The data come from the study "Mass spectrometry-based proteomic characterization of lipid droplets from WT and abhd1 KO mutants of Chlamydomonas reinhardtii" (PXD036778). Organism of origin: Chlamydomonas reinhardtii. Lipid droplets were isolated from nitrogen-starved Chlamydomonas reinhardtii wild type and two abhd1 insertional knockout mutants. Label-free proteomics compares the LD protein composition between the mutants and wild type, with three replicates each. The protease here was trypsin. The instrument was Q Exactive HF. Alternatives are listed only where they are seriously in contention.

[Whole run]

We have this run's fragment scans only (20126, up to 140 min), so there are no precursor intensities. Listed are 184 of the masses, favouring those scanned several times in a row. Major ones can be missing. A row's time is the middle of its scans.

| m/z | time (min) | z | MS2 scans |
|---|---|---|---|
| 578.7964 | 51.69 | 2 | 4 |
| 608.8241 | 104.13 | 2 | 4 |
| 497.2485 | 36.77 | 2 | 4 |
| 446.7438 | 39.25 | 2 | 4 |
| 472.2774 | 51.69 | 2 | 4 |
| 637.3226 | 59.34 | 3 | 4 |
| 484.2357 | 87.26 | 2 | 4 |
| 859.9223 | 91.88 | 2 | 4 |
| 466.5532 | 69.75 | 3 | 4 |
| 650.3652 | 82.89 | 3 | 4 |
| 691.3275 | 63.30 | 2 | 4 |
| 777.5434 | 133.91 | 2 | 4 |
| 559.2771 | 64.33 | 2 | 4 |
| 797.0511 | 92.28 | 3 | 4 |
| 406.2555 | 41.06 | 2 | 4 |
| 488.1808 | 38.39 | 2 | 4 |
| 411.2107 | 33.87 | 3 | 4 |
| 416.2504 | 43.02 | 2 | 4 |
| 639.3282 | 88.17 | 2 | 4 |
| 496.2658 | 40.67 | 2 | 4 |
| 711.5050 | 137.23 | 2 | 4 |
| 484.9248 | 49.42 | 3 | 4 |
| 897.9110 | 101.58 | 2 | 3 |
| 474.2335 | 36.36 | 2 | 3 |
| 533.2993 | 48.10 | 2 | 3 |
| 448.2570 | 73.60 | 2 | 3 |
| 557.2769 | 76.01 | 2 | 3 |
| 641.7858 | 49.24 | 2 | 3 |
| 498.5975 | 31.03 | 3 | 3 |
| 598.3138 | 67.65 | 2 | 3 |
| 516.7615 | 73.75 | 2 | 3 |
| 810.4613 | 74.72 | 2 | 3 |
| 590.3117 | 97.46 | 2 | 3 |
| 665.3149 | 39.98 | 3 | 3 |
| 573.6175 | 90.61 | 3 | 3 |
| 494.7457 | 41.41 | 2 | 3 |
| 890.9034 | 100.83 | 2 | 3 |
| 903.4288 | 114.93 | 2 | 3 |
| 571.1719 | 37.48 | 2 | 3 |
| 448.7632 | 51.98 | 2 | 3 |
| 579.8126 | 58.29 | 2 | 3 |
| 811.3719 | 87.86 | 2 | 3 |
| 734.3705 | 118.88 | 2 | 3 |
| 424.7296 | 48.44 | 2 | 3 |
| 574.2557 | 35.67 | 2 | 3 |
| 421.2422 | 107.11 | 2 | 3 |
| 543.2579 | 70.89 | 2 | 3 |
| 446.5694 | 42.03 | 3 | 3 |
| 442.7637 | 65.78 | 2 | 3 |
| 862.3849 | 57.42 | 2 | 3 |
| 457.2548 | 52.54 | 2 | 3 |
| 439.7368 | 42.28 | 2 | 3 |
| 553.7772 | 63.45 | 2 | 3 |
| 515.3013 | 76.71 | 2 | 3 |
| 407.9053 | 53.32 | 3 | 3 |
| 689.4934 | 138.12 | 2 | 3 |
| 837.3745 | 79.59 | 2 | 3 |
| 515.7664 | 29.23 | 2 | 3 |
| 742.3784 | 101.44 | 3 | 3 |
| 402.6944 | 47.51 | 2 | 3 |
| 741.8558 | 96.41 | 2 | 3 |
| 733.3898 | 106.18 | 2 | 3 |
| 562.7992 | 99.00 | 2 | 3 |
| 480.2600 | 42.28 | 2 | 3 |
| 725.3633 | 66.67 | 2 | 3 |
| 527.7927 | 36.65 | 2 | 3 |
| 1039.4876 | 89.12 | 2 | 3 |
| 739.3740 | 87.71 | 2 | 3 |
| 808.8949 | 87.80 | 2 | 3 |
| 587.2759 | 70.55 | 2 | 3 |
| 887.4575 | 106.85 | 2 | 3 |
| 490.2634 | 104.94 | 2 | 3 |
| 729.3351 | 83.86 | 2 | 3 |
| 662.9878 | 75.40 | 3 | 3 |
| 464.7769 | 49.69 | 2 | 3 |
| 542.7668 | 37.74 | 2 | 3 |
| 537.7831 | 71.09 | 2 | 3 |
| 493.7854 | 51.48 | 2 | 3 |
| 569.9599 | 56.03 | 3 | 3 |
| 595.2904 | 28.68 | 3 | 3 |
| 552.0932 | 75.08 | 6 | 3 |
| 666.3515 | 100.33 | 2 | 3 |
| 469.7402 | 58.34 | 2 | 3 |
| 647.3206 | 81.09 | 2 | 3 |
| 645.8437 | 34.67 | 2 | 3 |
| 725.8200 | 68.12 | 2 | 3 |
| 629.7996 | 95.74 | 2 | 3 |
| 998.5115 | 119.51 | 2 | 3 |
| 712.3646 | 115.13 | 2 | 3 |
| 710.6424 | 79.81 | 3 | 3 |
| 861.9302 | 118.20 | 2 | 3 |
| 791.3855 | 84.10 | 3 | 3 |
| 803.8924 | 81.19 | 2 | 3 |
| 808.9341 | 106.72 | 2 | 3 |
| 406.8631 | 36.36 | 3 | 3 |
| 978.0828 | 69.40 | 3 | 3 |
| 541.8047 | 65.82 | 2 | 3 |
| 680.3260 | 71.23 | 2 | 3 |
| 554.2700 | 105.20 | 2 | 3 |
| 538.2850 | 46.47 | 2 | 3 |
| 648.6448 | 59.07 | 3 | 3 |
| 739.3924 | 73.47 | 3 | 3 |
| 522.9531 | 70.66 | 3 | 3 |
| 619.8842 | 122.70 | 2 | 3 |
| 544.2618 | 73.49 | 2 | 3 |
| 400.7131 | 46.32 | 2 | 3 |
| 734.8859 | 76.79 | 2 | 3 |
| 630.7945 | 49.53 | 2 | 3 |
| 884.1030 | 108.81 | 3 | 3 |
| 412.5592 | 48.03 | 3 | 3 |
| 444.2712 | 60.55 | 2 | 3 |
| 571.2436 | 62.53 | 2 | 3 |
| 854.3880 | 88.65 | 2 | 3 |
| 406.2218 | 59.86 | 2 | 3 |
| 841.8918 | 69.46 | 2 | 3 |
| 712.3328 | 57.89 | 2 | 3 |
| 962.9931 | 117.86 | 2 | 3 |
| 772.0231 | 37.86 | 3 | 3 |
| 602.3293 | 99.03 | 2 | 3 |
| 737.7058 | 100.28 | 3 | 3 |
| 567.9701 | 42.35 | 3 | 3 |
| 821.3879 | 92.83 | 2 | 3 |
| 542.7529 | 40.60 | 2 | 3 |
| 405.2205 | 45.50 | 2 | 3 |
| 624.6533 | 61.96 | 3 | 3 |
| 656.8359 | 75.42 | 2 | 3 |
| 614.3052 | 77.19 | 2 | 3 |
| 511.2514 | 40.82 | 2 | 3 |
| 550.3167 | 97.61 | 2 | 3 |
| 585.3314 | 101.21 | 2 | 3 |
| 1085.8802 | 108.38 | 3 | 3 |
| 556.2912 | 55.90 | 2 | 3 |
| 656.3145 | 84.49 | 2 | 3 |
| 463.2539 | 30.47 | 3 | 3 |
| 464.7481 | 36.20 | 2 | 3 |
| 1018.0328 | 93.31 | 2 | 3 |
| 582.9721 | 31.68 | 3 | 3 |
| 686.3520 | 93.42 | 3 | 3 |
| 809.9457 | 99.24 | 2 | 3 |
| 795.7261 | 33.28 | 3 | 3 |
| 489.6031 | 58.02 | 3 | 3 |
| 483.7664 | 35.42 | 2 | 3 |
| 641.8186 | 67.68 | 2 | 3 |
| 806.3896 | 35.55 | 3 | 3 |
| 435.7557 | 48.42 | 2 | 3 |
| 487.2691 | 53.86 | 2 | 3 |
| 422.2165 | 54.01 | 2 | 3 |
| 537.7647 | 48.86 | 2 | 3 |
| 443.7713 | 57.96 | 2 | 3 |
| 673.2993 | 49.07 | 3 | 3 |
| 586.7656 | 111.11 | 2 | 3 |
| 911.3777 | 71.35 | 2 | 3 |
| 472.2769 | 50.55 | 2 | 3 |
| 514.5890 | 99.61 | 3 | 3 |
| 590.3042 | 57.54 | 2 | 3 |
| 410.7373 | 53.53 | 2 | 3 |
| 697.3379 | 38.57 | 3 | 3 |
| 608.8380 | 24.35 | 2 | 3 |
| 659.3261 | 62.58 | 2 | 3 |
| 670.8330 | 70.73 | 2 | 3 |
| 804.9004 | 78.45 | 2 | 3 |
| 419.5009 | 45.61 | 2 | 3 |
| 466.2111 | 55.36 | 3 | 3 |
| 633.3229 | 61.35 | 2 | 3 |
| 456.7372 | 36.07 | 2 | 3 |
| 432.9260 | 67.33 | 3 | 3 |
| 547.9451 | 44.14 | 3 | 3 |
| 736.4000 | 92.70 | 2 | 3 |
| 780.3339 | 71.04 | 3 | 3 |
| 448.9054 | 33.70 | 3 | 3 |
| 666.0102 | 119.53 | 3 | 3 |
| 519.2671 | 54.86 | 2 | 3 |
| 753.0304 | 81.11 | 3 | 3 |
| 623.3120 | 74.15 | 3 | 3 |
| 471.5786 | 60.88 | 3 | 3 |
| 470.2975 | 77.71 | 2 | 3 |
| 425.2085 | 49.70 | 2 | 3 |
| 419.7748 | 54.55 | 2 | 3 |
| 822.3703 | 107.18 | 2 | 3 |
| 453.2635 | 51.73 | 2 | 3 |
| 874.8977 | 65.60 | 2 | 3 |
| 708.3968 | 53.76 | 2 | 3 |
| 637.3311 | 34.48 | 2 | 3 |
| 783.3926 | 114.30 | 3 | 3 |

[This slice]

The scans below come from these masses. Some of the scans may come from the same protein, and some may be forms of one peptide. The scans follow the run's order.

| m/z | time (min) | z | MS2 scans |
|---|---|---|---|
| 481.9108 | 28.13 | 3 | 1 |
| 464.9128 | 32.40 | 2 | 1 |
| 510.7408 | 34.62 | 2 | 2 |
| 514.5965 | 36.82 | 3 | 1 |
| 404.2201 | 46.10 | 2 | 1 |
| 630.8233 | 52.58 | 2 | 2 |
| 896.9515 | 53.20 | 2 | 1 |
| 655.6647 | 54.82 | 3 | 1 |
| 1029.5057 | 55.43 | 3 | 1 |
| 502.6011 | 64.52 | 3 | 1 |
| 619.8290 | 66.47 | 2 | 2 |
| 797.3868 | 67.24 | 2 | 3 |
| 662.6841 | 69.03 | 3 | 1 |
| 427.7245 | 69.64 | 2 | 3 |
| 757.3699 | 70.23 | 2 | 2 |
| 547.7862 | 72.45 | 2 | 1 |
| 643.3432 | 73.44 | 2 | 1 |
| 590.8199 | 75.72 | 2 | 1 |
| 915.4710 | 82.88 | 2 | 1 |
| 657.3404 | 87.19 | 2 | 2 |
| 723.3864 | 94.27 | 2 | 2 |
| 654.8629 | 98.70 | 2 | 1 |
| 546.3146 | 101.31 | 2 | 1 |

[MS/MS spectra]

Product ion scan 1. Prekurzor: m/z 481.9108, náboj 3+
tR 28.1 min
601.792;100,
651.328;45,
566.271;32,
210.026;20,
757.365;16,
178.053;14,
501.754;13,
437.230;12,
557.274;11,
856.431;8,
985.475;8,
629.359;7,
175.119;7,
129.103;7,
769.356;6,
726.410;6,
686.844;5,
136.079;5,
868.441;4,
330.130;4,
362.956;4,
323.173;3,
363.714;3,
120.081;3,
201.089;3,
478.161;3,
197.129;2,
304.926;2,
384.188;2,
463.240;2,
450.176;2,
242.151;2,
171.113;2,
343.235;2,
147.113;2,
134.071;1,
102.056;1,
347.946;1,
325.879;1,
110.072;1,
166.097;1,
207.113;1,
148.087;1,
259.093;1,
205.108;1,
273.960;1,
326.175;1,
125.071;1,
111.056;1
Labelled peaks: y10^2+ (601.792), y11^2+ (651.328), y9^2+ (566.271), y6-NH3 (757.365), y8^2+ (501.754), y7^2+ (437.230), y4-NH3 (557.274), y7-NH3 (856.431), y8-NH3 (985.475), y1 (175.119), y12^2+ (686.844), int AEE (330.130), y5^2+ (323.173), int AE (201.089), b3 (242.151), int AV (171.113), Imm-E (102.056), int EE (259.093), b2-H2O (125.071)
First choice: AAVAEEVEANRER
Probability correct: 0.99

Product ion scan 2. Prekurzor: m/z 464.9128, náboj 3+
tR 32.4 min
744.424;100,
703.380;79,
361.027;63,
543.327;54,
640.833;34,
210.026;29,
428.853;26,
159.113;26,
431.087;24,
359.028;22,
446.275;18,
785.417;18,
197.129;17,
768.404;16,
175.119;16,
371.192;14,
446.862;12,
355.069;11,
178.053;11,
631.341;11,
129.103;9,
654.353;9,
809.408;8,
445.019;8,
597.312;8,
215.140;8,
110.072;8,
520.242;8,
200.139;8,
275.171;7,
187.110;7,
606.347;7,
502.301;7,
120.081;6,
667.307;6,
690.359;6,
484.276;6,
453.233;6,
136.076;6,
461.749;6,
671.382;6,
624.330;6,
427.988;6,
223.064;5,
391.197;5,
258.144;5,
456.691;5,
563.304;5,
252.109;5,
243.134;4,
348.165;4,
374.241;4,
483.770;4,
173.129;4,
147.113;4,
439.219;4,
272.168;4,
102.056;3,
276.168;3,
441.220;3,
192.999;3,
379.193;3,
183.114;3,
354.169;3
Labelled peaks: y5 (543.327), y4 (446.275), y7 (785.417), y7-NH3 (768.404), y1 (175.119), y6-NH3 (654.353), a2 (215.140), Imm-H (110.072), b4-H2O (453.233), y8^2+ (461.749), y6 (671.382), b2 (243.134), y5^2+ (272.168), a1 (102.056), b3-H2O (354.169)
First choice: ELEVHNQPGTLR
Probability correct: 0.99

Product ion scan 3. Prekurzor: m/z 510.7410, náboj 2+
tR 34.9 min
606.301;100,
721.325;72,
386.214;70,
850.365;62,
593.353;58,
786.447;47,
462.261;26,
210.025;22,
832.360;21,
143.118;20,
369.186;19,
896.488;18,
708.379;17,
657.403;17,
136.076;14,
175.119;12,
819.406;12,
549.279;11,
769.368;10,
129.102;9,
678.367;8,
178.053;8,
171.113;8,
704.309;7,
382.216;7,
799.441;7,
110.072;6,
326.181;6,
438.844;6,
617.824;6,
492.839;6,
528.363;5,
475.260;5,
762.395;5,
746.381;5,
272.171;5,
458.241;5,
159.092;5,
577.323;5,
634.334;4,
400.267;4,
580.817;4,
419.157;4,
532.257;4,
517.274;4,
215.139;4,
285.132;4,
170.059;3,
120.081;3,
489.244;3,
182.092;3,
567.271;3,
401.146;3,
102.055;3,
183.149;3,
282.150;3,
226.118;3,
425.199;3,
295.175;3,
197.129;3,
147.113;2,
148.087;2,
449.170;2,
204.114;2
Labelled peaks: nothing assigned
First choice: no peptide assigned

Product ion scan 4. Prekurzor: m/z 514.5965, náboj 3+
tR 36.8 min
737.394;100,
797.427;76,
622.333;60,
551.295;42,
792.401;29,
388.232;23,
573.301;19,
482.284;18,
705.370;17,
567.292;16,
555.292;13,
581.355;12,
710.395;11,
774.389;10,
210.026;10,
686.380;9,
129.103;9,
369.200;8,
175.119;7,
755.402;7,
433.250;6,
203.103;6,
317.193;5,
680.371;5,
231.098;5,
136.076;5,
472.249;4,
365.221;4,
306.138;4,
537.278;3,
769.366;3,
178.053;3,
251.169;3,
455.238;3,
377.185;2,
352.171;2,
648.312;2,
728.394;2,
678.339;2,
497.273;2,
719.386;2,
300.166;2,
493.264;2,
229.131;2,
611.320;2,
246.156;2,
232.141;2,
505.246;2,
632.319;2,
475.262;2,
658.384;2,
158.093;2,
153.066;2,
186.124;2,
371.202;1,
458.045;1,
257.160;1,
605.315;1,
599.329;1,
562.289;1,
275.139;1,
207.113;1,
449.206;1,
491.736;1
Labelled peaks: y6 (622.333), y5 (551.295), y8-CH4SO (792.401), y4 (388.232), b7 (573.301), y7-CH4SO (705.370), b7-H2O (555.292), b8 (686.380), y1 (175.119), b9-H2O (755.402), y3 (317.193), Imm-Y (136.076), b6 (472.249), y7 (769.366), int AYAA (377.185), y3-NH3 (300.166), parent-CH4SO^3+ (493.264), y2-NH3 (229.131), y2 (246.156), a8 (658.384), y1-NH3 (158.093), y4-NH3 (371.202), b3 (257.160), y11-H2O^2+ (562.289), int TLSM[Oxidation] (449.206)
First choice: AGKGSATLSM[Oxidation]AYAAAR
Probability correct: 0.99

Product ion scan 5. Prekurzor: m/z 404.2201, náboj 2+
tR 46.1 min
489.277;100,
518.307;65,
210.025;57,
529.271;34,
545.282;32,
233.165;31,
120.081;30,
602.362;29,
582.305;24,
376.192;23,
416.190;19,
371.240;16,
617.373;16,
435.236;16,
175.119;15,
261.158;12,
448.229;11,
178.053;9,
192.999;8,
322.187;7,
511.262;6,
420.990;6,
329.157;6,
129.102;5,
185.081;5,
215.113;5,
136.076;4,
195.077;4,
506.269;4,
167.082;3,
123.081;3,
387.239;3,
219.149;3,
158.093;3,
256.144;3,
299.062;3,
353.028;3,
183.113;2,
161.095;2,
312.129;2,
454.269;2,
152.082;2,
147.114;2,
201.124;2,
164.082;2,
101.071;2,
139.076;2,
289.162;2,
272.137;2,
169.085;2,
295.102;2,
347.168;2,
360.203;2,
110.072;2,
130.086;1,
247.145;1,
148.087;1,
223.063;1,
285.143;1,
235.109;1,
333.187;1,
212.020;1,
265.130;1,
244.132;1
Labelled peaks: b4 (489.277), y6 (602.362), b3 (376.192), y1 (175.119), y2-NH3 (215.113), Imm-Y (136.076), y1-NH3 (158.093)
First choice: [Acetyl]-YLGISGR
Probability correct: 0.85

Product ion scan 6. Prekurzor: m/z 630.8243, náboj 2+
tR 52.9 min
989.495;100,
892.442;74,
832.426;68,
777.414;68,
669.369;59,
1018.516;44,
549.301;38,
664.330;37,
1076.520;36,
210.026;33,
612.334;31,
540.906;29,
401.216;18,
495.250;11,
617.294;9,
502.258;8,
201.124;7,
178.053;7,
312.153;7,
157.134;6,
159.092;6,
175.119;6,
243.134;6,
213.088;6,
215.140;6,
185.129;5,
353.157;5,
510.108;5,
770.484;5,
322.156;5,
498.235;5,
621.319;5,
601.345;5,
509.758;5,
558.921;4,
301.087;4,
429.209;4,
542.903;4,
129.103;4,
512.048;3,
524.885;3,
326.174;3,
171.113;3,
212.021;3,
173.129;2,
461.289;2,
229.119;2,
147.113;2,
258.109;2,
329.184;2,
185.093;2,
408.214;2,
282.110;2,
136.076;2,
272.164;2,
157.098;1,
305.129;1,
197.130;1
Labelled peaks: y9 (989.495), y8 (892.442), y7 (777.414), y5 (549.301), y6 (664.330), y10 (1076.520), y9^2+ (495.250), int LS (201.124), a2 (157.134), y1 (175.119), int PD (213.088), b2 (185.129), int PDL (326.174), int LS-CO (173.129), int DL (229.119), int SP (185.093), b3 (272.164), int SP-CO (157.098)
First choice: ALSPDLDSTSVR
Probability correct: 0.99

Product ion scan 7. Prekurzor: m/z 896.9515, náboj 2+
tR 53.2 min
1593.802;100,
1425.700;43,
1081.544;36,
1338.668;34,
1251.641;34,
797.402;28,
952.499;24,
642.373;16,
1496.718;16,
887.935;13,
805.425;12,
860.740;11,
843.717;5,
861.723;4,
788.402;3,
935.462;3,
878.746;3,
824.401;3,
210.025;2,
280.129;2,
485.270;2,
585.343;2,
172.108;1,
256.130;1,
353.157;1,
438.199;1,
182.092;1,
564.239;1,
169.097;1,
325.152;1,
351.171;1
Labelled peaks: y15 (1593.802), y13 (1425.700), y9 (1081.544), y12 (1338.668), y11 (1251.641), y15^2+ (797.402), y8 (952.499), y6 (642.373), parent-H2O^2+ (887.935), y7 (805.425), y7-NH3 (788.402), y8-NH3 (935.462), y16-NH3^2+ (824.401), b3-NH3 (280.129), y5 (585.343), a2 (172.108), int PAS (256.130), b5-NH3 (438.199), b2-H2O (182.092), int AP (169.097), b4-NH3 (351.171)
First choice: QAPASSGIEFYGPNRAK
Probability correct: 0.99

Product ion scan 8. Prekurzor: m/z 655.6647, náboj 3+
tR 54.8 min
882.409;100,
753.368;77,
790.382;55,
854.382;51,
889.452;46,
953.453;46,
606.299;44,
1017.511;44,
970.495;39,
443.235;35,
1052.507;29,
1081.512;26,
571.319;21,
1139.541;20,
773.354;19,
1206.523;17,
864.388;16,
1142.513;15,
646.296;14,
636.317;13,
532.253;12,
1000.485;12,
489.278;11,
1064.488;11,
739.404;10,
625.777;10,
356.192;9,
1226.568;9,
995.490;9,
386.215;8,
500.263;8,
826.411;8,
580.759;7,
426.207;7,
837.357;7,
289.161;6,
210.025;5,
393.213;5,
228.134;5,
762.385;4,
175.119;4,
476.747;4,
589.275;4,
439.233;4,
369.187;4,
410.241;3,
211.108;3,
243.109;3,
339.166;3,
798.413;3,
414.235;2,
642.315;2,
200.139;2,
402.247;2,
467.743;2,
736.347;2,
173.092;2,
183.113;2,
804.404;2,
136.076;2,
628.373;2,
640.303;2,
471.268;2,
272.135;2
Labelled peaks: y7 (882.409), y6 (753.368), b16^2+ (790.382), y5 (606.299), b11 (970.495), y4 (443.235), y9 (1052.507), b6 (571.319), y10 (1139.541), y7-H2O (864.388), b8 (739.404), y11 (1226.568), y8 (995.490), y3 (386.215), y4-NH3 (426.207), y2 (289.161), y1 (175.119), b11-H2O^2+ (476.747), y5-NH3 (589.275), y3-NH3 (369.187), int AK (200.139), y6-NH3 (736.347), b2 (173.092), Imm-Y (136.076), y12-H2O^2+ (640.303), y2-NH3 (272.135)
First choice: TAAKQAPASSGIEFYGPNR
Probability correct: 0.99

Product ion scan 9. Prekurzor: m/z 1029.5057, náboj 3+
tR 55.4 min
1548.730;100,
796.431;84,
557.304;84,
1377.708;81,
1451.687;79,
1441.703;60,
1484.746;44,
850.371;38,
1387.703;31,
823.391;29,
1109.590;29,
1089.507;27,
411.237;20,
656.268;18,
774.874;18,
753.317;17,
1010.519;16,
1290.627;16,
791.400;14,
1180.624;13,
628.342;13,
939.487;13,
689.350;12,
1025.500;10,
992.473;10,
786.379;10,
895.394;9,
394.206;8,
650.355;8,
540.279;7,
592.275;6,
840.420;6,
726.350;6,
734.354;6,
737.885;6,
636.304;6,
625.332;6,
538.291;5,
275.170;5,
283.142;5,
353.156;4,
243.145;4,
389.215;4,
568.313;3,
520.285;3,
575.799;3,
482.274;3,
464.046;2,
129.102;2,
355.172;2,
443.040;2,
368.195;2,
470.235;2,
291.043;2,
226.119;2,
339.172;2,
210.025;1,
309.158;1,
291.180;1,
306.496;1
Labelled peaks: y15 (1548.730), y8 (796.431), y5 (557.304), b17-CH4SO (1377.708), y14 (1451.687), b17 (1441.703), y15-CH4SO (1484.746), y16^2+ (823.391), b13 (1109.590), int PPQAM[Oxidation]D (656.268), y15^2+ (774.874), b12 (1010.519), y16-CH4SO^2+ (791.400), b14 (1180.624), y6 (628.342), b11 (939.487), int PPQA (394.206), y5-NH3 (540.279), y14^2+ (726.350), b7 (538.291), y2 (275.170), int NK (243.145), y3 (389.215), b7-H2O (520.285), int PQ (226.119)
First choice: GLGPGGVEKGSAVAM[Oxidation]GGPPPPQAM[Oxidation]DPAAPANKQ
Probability correct: 0.90

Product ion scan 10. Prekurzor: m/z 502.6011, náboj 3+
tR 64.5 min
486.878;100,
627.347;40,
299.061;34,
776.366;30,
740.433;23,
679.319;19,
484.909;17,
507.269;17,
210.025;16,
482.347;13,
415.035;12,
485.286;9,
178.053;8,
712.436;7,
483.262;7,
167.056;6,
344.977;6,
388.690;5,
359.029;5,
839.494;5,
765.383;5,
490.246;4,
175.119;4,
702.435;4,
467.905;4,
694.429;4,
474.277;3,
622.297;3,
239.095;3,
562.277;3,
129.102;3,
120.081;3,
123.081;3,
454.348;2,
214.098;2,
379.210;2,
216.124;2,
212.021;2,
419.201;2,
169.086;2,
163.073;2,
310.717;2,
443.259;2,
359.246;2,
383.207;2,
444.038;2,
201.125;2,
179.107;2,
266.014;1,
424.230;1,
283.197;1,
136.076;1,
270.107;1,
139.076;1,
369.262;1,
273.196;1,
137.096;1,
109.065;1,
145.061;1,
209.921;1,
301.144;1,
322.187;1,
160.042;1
Labelled peaks: y7 (776.366), y6 (679.319), y4 (507.269), b4 (482.347), y7^2+ (388.690), y4-NH3 (490.246), y1 (175.119), y5 (622.297), b2-NH3^2+ (120.081), a4 (454.348), y3 (379.210), int PGD (270.107), b3 (369.262), y2 (322.187)
First choice: VRLLM[Oxidation]TPGDQGFR
Probability correct: 0.99

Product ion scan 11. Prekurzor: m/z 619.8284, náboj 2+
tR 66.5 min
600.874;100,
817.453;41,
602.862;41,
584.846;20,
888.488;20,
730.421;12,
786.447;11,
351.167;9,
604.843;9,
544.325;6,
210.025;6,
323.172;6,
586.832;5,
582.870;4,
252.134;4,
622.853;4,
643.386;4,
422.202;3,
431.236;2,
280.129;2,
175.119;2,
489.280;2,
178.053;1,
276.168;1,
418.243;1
Labelled peaks: y7 (817.453), y8 (888.488), y6 (730.421), b4 (351.167), y4 (544.325), a4 (323.172), a3 (252.134), y5 (643.386), b5 (422.202), y3 (431.236), b3 (280.129), y1 (175.119)
First choice: [Gln->pyro-Glu]-QPAAASSVLQQR
Probability correct: 0.99

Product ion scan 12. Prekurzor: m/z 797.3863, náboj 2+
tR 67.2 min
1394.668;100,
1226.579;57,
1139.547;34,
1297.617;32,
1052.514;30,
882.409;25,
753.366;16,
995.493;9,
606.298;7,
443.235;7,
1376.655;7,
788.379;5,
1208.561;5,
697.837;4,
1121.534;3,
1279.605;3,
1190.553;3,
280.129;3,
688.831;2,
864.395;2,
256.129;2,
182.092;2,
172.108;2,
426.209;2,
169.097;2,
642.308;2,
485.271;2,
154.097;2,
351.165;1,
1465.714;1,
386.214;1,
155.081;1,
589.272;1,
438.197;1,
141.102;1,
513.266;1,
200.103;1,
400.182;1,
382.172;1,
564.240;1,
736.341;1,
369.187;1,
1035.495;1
Relative to scan 7, the neutral mass is about 199.13 Da lighter. Moved by the same mass: that scan's y5 to 386.214 (y3 here), y6 to 443.235 (y4 here), y7 to 606.298 (y5 here), y8 to 753.366 (y6 here), y9 to 882.409 (y7 here).
Labelled peaks: y13 (1394.668), y11 (1226.579), y10 (1139.547), y12 (1297.617), y9 (1052.514), y7 (882.409), y6 (753.366), y8 (995.493), y5 (606.298), y4 (443.235), y13-H2O (1376.655), parent-H2O^2+ (788.379), b12 (1208.561), y13^2+ (697.837), y10-H2O (1121.534), y12-H2O (1279.605), b12-H2O (1190.553), b3-NH3 (280.129), y13-H2O^2+ (688.831), y7-H2O (864.395), int PAS (256.129), b2-H2O (182.092), a2 (172.108), y4-NH3 (426.209), int AP (169.097), b4-NH3 (351.165), y14 (1465.714), y3 (386.214), int GP (155.081), y5-NH3 (589.272), b5-NH3 (438.197), int AP-CO (141.102), int PASSGI (513.266), b2 (200.103), int PASSG (400.182), y6-NH3 (736.341), y3-NH3 (369.187), y9-NH3 (1035.495)
First choice: QAPASSGIEFYGPNR
Probability correct: 0.99

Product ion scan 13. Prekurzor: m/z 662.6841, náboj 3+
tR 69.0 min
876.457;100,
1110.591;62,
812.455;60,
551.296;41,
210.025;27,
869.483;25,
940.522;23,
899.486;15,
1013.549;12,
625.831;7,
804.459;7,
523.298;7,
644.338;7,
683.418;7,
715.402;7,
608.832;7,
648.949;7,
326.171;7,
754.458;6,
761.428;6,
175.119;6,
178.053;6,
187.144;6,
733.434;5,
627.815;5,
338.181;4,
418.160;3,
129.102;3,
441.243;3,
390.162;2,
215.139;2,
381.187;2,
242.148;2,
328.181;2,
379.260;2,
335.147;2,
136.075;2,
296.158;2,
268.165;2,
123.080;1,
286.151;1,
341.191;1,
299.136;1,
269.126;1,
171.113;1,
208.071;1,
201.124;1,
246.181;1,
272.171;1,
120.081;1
Labelled peaks: b8 (876.457), y10 (1110.591), y7 (812.455), b5 (551.296), y8 (899.486), y9 (1013.549), a5 (523.298), y6 (715.402), int PLD (326.171), b7 (761.428), y1 (175.119), a7 (733.434), b12-NH3^2+ (627.815), y8-H2O^2+ (441.243), b2 (286.151), int PNS (299.136), b2-NH3 (269.126), int VA (171.113)
First choice: REPPAPLDPNSPEQVALR
Probability correct: 0.99

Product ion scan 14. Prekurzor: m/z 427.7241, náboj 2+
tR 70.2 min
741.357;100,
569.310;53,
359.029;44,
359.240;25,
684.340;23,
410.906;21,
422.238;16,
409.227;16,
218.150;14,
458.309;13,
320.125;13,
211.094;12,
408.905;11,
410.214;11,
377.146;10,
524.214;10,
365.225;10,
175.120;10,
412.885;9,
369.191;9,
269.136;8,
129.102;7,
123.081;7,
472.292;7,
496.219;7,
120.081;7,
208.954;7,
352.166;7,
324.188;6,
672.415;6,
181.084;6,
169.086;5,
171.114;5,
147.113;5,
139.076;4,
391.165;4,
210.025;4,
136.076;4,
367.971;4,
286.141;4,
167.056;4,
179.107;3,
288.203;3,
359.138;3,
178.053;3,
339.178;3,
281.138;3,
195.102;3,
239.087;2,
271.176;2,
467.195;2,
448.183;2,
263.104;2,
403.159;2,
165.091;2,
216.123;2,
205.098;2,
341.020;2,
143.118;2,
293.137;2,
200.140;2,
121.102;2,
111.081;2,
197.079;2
Labelled peaks: y7 (741.357), y5 (569.310), y6 (684.340), y4 (422.238), y2 (218.150), int GDF (320.125), int GDFG (377.146), y3 (365.225), y1-H2O (129.102), Imm-F (120.081), int FGF (352.166), b2 (171.114), y1 (147.113), b3 (286.141), int DFGF (467.195), a2 (143.118), y2-H2O (200.140)
First choice: LGDFGFAK
Probability correct: 0.98

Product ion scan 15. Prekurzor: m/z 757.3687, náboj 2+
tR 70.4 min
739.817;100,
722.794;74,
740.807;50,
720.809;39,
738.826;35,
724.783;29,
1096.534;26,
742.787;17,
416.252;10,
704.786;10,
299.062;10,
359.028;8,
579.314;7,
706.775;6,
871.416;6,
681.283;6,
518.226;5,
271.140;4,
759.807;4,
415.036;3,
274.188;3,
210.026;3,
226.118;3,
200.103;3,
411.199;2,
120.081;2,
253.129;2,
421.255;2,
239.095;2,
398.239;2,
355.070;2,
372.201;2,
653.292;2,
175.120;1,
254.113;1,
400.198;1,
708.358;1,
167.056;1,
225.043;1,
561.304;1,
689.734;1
Labelled peaks: y9 (1096.534), y4 (416.252), y5 (579.314), y7 (871.416), b3 (271.140), b2 (200.103), Imm-F (120.081), b3-H2O (253.129), y4-H2O (398.239), b3-NH3 (254.113), b4-H2O (400.198), y6 (708.358), y5-H2O (561.304)
First choice: QAAFPQYEYPTAK
Probability correct: 0.90

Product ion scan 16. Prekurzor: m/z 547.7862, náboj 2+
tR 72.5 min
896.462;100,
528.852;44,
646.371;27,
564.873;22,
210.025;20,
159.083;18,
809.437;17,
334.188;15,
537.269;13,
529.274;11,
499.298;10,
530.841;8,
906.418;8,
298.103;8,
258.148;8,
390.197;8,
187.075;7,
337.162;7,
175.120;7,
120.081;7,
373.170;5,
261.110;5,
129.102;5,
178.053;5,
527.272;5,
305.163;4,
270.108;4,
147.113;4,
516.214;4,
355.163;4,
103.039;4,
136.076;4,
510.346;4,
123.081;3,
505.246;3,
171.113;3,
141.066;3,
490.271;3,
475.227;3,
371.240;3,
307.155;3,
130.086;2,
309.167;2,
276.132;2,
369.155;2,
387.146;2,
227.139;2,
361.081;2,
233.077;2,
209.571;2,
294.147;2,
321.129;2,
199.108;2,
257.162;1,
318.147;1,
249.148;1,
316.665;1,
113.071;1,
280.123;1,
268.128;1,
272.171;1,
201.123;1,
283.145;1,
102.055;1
Labelled peaks: y7 (896.462), y5 (646.371), y6 (809.437), y4 (499.298), a3 (258.148), y1 (175.120), Imm-F (120.081), Imm-Y (136.076), a2 (171.113), y3 (371.240), b2 (199.108), b3-H2O (268.128), y2 (272.171)
First choice: TPSYFQVPR
Probability correct: 0.99

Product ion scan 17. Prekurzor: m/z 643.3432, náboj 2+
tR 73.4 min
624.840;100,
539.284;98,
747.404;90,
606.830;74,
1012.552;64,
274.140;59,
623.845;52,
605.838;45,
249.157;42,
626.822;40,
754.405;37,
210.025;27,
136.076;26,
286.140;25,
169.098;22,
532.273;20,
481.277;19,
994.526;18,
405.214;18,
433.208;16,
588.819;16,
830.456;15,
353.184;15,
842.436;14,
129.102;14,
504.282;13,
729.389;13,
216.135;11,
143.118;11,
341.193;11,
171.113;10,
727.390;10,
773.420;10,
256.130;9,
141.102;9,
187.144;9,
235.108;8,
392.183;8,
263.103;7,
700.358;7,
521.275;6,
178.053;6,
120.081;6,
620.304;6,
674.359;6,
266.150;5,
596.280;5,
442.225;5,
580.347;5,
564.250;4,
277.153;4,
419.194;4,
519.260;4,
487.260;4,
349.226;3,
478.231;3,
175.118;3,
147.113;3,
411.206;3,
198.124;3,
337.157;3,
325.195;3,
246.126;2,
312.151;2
Labelled peaks: y6 (539.284), b7 (747.404), b10 (1012.552), y3 (274.140), y8 (754.405), b3 (286.140), int PA (169.098), b5 (532.273), b10-H2O (994.526), a4 (405.214), b4 (433.208), int SPPA (353.184), a5 (504.282), b7-H2O (729.389), int KS (216.135), a2 (143.118), b2 (171.113), y3-H2O (256.130), int PA-CO (141.102), int DF-CO (235.108), int DF (263.103), y6-H2O (521.275), Imm-F (120.081), int PPA (266.150), y5 (442.225), int KS-H2O (198.124)
First choice: GLDFVKSPPAPAS
Probability correct: 0.99

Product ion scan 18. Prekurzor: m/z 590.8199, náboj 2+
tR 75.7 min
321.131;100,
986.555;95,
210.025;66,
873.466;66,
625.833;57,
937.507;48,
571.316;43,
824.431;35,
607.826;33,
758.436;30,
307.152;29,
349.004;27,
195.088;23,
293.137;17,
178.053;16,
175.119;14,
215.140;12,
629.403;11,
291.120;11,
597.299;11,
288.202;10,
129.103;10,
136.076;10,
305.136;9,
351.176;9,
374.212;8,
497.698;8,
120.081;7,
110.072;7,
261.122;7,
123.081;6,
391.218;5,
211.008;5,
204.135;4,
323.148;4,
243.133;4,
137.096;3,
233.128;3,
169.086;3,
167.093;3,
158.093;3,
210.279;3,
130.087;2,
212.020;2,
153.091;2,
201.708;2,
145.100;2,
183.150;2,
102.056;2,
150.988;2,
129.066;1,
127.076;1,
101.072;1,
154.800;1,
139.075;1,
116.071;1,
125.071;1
Labelled peaks: y8 (986.555), y7 (873.466), y6 (758.436), b2 (195.088), y1 (175.119), y5 (629.403), y2 (288.202), Imm-H (110.072), a2 (167.093), y1-NH3 (158.093), Imm-E (102.056)
First choice: GHLDEVLELR
Probability correct: 0.99

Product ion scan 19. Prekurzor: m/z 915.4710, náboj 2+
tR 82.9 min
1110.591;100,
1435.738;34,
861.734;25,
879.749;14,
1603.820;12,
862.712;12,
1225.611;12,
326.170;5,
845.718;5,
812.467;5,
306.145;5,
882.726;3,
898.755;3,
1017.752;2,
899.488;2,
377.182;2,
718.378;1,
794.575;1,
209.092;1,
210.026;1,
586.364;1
Relative to scan 13, the neutral mass is about 156.10 Da lighter. The peaks in common include that scan's y7, y8 and y10.
Labelled peaks: y10 (1110.591), y13 (1435.738), y15 (1603.820), y11 (1225.611), int PLD (326.170), y7 (812.467), b3-H2O (306.145), y8 (899.488), b4-H2O (377.182), y13^2+ (718.378), b2-H2O (209.092), y5 (586.364)
First choice: EPPAPLDPNSPEQVALR
Probability correct: 0.90

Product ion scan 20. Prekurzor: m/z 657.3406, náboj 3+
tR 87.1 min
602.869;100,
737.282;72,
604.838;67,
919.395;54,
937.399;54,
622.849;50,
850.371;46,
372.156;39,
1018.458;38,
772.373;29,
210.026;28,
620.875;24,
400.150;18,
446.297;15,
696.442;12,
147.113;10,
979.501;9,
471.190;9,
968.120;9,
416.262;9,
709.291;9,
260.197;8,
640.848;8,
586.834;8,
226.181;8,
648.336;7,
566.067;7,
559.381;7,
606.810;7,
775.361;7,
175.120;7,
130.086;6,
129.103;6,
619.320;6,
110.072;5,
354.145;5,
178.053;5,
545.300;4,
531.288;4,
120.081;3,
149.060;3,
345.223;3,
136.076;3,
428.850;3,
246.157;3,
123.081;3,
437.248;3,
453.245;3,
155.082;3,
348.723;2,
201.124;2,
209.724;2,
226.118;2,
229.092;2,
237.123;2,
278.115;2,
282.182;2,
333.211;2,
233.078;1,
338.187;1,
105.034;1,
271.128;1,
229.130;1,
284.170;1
Labelled peaks: nothing assigned
First choice: unknown

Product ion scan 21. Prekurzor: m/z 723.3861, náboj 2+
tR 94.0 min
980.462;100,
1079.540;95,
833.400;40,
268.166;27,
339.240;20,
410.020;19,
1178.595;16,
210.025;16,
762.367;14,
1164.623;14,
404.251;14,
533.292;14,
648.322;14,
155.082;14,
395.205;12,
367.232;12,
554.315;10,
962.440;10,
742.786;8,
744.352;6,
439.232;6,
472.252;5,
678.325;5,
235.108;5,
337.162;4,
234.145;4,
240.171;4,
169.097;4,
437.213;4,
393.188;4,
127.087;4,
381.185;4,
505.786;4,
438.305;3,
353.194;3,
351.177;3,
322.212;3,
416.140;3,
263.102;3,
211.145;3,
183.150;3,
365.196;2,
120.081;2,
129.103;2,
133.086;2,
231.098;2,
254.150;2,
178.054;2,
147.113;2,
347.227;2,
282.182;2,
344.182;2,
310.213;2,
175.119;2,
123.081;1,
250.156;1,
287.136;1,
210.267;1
Labelled peaks: y9 (980.462), y10 (1079.540), y8 (833.400), b3 (268.166), a4 (339.240), y11 (1178.595), y7 (762.367), y4 (404.251), y5 (533.292), y6 (648.322), b2 (155.082), b4 (367.232), y7-H2O (744.352), y2 (234.145), a3 (240.171), a2 (127.087), int NDEG (416.140), int PL (211.145), int PL-CO (183.150), Imm-F (120.081), y1-H2O (129.103), y1 (147.113), y3 (347.227), int PLV (310.213), b3-H2O (250.156)
First choice: GPLVVFANDEGISK
Probability correct: 0.99

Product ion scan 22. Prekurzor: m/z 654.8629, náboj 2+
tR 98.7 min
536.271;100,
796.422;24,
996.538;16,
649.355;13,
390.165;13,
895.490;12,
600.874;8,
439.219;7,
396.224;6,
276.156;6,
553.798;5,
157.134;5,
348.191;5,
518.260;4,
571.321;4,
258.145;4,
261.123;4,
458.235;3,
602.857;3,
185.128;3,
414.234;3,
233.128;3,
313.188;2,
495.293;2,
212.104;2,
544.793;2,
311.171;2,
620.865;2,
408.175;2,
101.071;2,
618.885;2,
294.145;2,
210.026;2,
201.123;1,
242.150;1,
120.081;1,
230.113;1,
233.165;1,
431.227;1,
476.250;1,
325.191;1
Labelled peaks: y4 (536.271), y6 (796.422), y8 (996.538), y5 (649.355), int PYE (390.165), y7 (895.490), y3 (439.219), b4-H2O (396.224), y2 (276.156), y9-H2O^2+ (553.798), a2 (157.134), int TVF (348.191), y4-H2O (518.260), y2-H2O (258.145), int PY (261.123), b2 (185.128), b4 (414.234), int PY-CO (233.128), b3 (313.188), b5-H2O (495.293), int QT-H2O (212.104), Imm-Q (101.071), int TV (201.123), int LQ (242.150), Imm-F (120.081), int QT (230.113), int QTVF (476.250)
First choice: ALQTVFIPYEK
Probability correct: 0.99

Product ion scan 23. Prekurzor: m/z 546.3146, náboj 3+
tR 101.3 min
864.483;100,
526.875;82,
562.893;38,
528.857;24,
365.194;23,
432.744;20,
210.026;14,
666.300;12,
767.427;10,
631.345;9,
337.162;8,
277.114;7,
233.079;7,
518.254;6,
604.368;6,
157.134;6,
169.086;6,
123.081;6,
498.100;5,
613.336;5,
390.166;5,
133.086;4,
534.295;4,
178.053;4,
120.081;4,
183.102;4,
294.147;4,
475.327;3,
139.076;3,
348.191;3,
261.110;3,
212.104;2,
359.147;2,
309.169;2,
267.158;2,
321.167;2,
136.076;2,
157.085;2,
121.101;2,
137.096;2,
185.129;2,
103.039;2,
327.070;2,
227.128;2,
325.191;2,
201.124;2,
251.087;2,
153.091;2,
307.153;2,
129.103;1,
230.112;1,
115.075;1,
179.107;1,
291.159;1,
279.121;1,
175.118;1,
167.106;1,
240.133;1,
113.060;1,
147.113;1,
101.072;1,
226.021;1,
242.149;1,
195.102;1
Compared with scan 22, this peptide measures about 328.21 Da heavier. Shared peaks include scan 22's b2. Moved by the same mass: that scan's y2 to 604.368 (y5 here), y3 to 767.427 (y6 here), y4 to 864.483 (y7 here).
Labelled peaks: y7 (864.483), y7^2+ (432.744), y6 (767.427), int PYEKL (631.345), y5 (604.368), a2 (157.134), int PYE (390.166), int YEKL (534.295), Imm-F (120.081), y4 (475.327), int TVF (348.191), Imm-Y (136.076), b2 (185.129), y1-H2O (129.103), y1 (147.113), Imm-Q (101.072)
First choice: ALQTVFIPYEKLSK
Probability correct: 0.90

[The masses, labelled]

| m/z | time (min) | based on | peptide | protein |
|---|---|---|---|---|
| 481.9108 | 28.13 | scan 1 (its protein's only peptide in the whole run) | AAVAEEVEANRER | glutamine--tRNA ligase (A0A2K3CXL9) (rests on one peptide) |
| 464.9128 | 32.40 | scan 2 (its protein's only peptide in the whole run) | ELEVHNQPGTLR | DUF7906 domain-containing protein (A0A2K3DC25) (rests on one peptide) |
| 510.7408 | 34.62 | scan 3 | unlabelled | - |
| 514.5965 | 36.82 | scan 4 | AGKGSATLSM[Oxidation]AYAAAR | MDH2 |
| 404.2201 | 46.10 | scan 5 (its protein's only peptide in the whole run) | [Acetyl]-YLGISGR | Uncharacterized 11.4 kDa protein in trnR-chlB intergenic region (P37825) (rests on one peptide) |
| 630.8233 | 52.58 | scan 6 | ALSPDLDSTSVR | P-type ATPase A domain-containing protein (A0A2K3CRZ5) |
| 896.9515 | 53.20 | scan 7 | QAPASSGIEFYGPNRAK | LhcII-1.3 |
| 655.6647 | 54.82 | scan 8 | TAAKQAPASSGIEFYGPNR | LhcII-1.3 |
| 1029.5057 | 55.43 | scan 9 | GLGPGGVEKGSAVAM[Oxidation]GGPPPPQAM[Oxidation]DPAAPANKQ | Detergent resistant membrane protein-2 (Q1ALD6) |
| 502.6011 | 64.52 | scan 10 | VRLLM[Oxidation]TPGDQGFR | 40S ribosomal protein S6 (A8J1G8) |
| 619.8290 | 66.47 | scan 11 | [Gln->pyro-Glu]-QPAAASSVLQQR | Phospholipid/glycerol acyltransferase domain-containing protein (A0A2K3DBU6) |
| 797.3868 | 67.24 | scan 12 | QAPASSGIEFYGPNR | LhcII-1.3 |
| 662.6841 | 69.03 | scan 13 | REPPAPLDPNSPEQVALR | Uncharacterized protein (A0A2K3D7X5) |
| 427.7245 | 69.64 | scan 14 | LGDFGFAK | CL-PK2 |
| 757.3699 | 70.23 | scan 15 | QAAFPQYEYPTAK | adhE |
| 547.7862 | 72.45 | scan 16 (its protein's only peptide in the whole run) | TPSYFQVPR | Protein kinase domain-containing protein (A0A2K3DHY5) (rests on one peptide) |
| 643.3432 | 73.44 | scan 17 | GLDFVKSPPAPAS | MDH2 |
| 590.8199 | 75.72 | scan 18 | GHLDEVLELR | CL-PK2 |
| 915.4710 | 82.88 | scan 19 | EPPAPLDPNSPEQVALR | Uncharacterized protein (A0A2K3D7X5) |
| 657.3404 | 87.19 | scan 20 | unlabelled | - |
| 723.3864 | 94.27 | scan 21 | GPLVVFANDEGISK | Large ribosomal subunit protein uL4 C-terminal domain-containing protein (A8J0I0) |
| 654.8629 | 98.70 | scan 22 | ALQTVFIPYEK | Phospholipid/glycerol acyltransferase domain-containing protein (A0A2K3DBU6) |
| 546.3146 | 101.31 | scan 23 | ALQTVFIPYEKLSK | Phospholipid/glycerol acyltransferase domain-containing protein (A0A2K3DBU6) |

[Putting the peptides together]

- Scans 4 and 17: 2 peptides of malate dehydrogenase (MDH2, P93106). These scans cover residues 254-269 and 343-355 of its 355 residues.
- Scans 7, 8 and 12: 3 peptides of Chlorophyll a-b binding protein, chloroplastic (LhcII-1.3, Q93WL4). These scans cover residues 27-47 of its 257 residues.
- Scans 11, 22 and 23: 3 peptides of Phospholipid/glycerol acyltransferase domain-containing protein (CHLRE_10g460350v5, A0A2K3DBU6). These scans cover residues 144-157 and 244-255 of its 581 residues.
- Scans 13 and 19: 2 peptides of Uncharacterized protein (CHLRE_11g467759v5, A0A2K3D7X5). These scans cover residues 72-89 of its 296 residues.
- Scans 14 and 18: 2 peptides of cGMP-dependent protein kinase (CL-PK2, Q9FXQ0). These scans cover residues 342-351 and 536-543 of its 718 residues.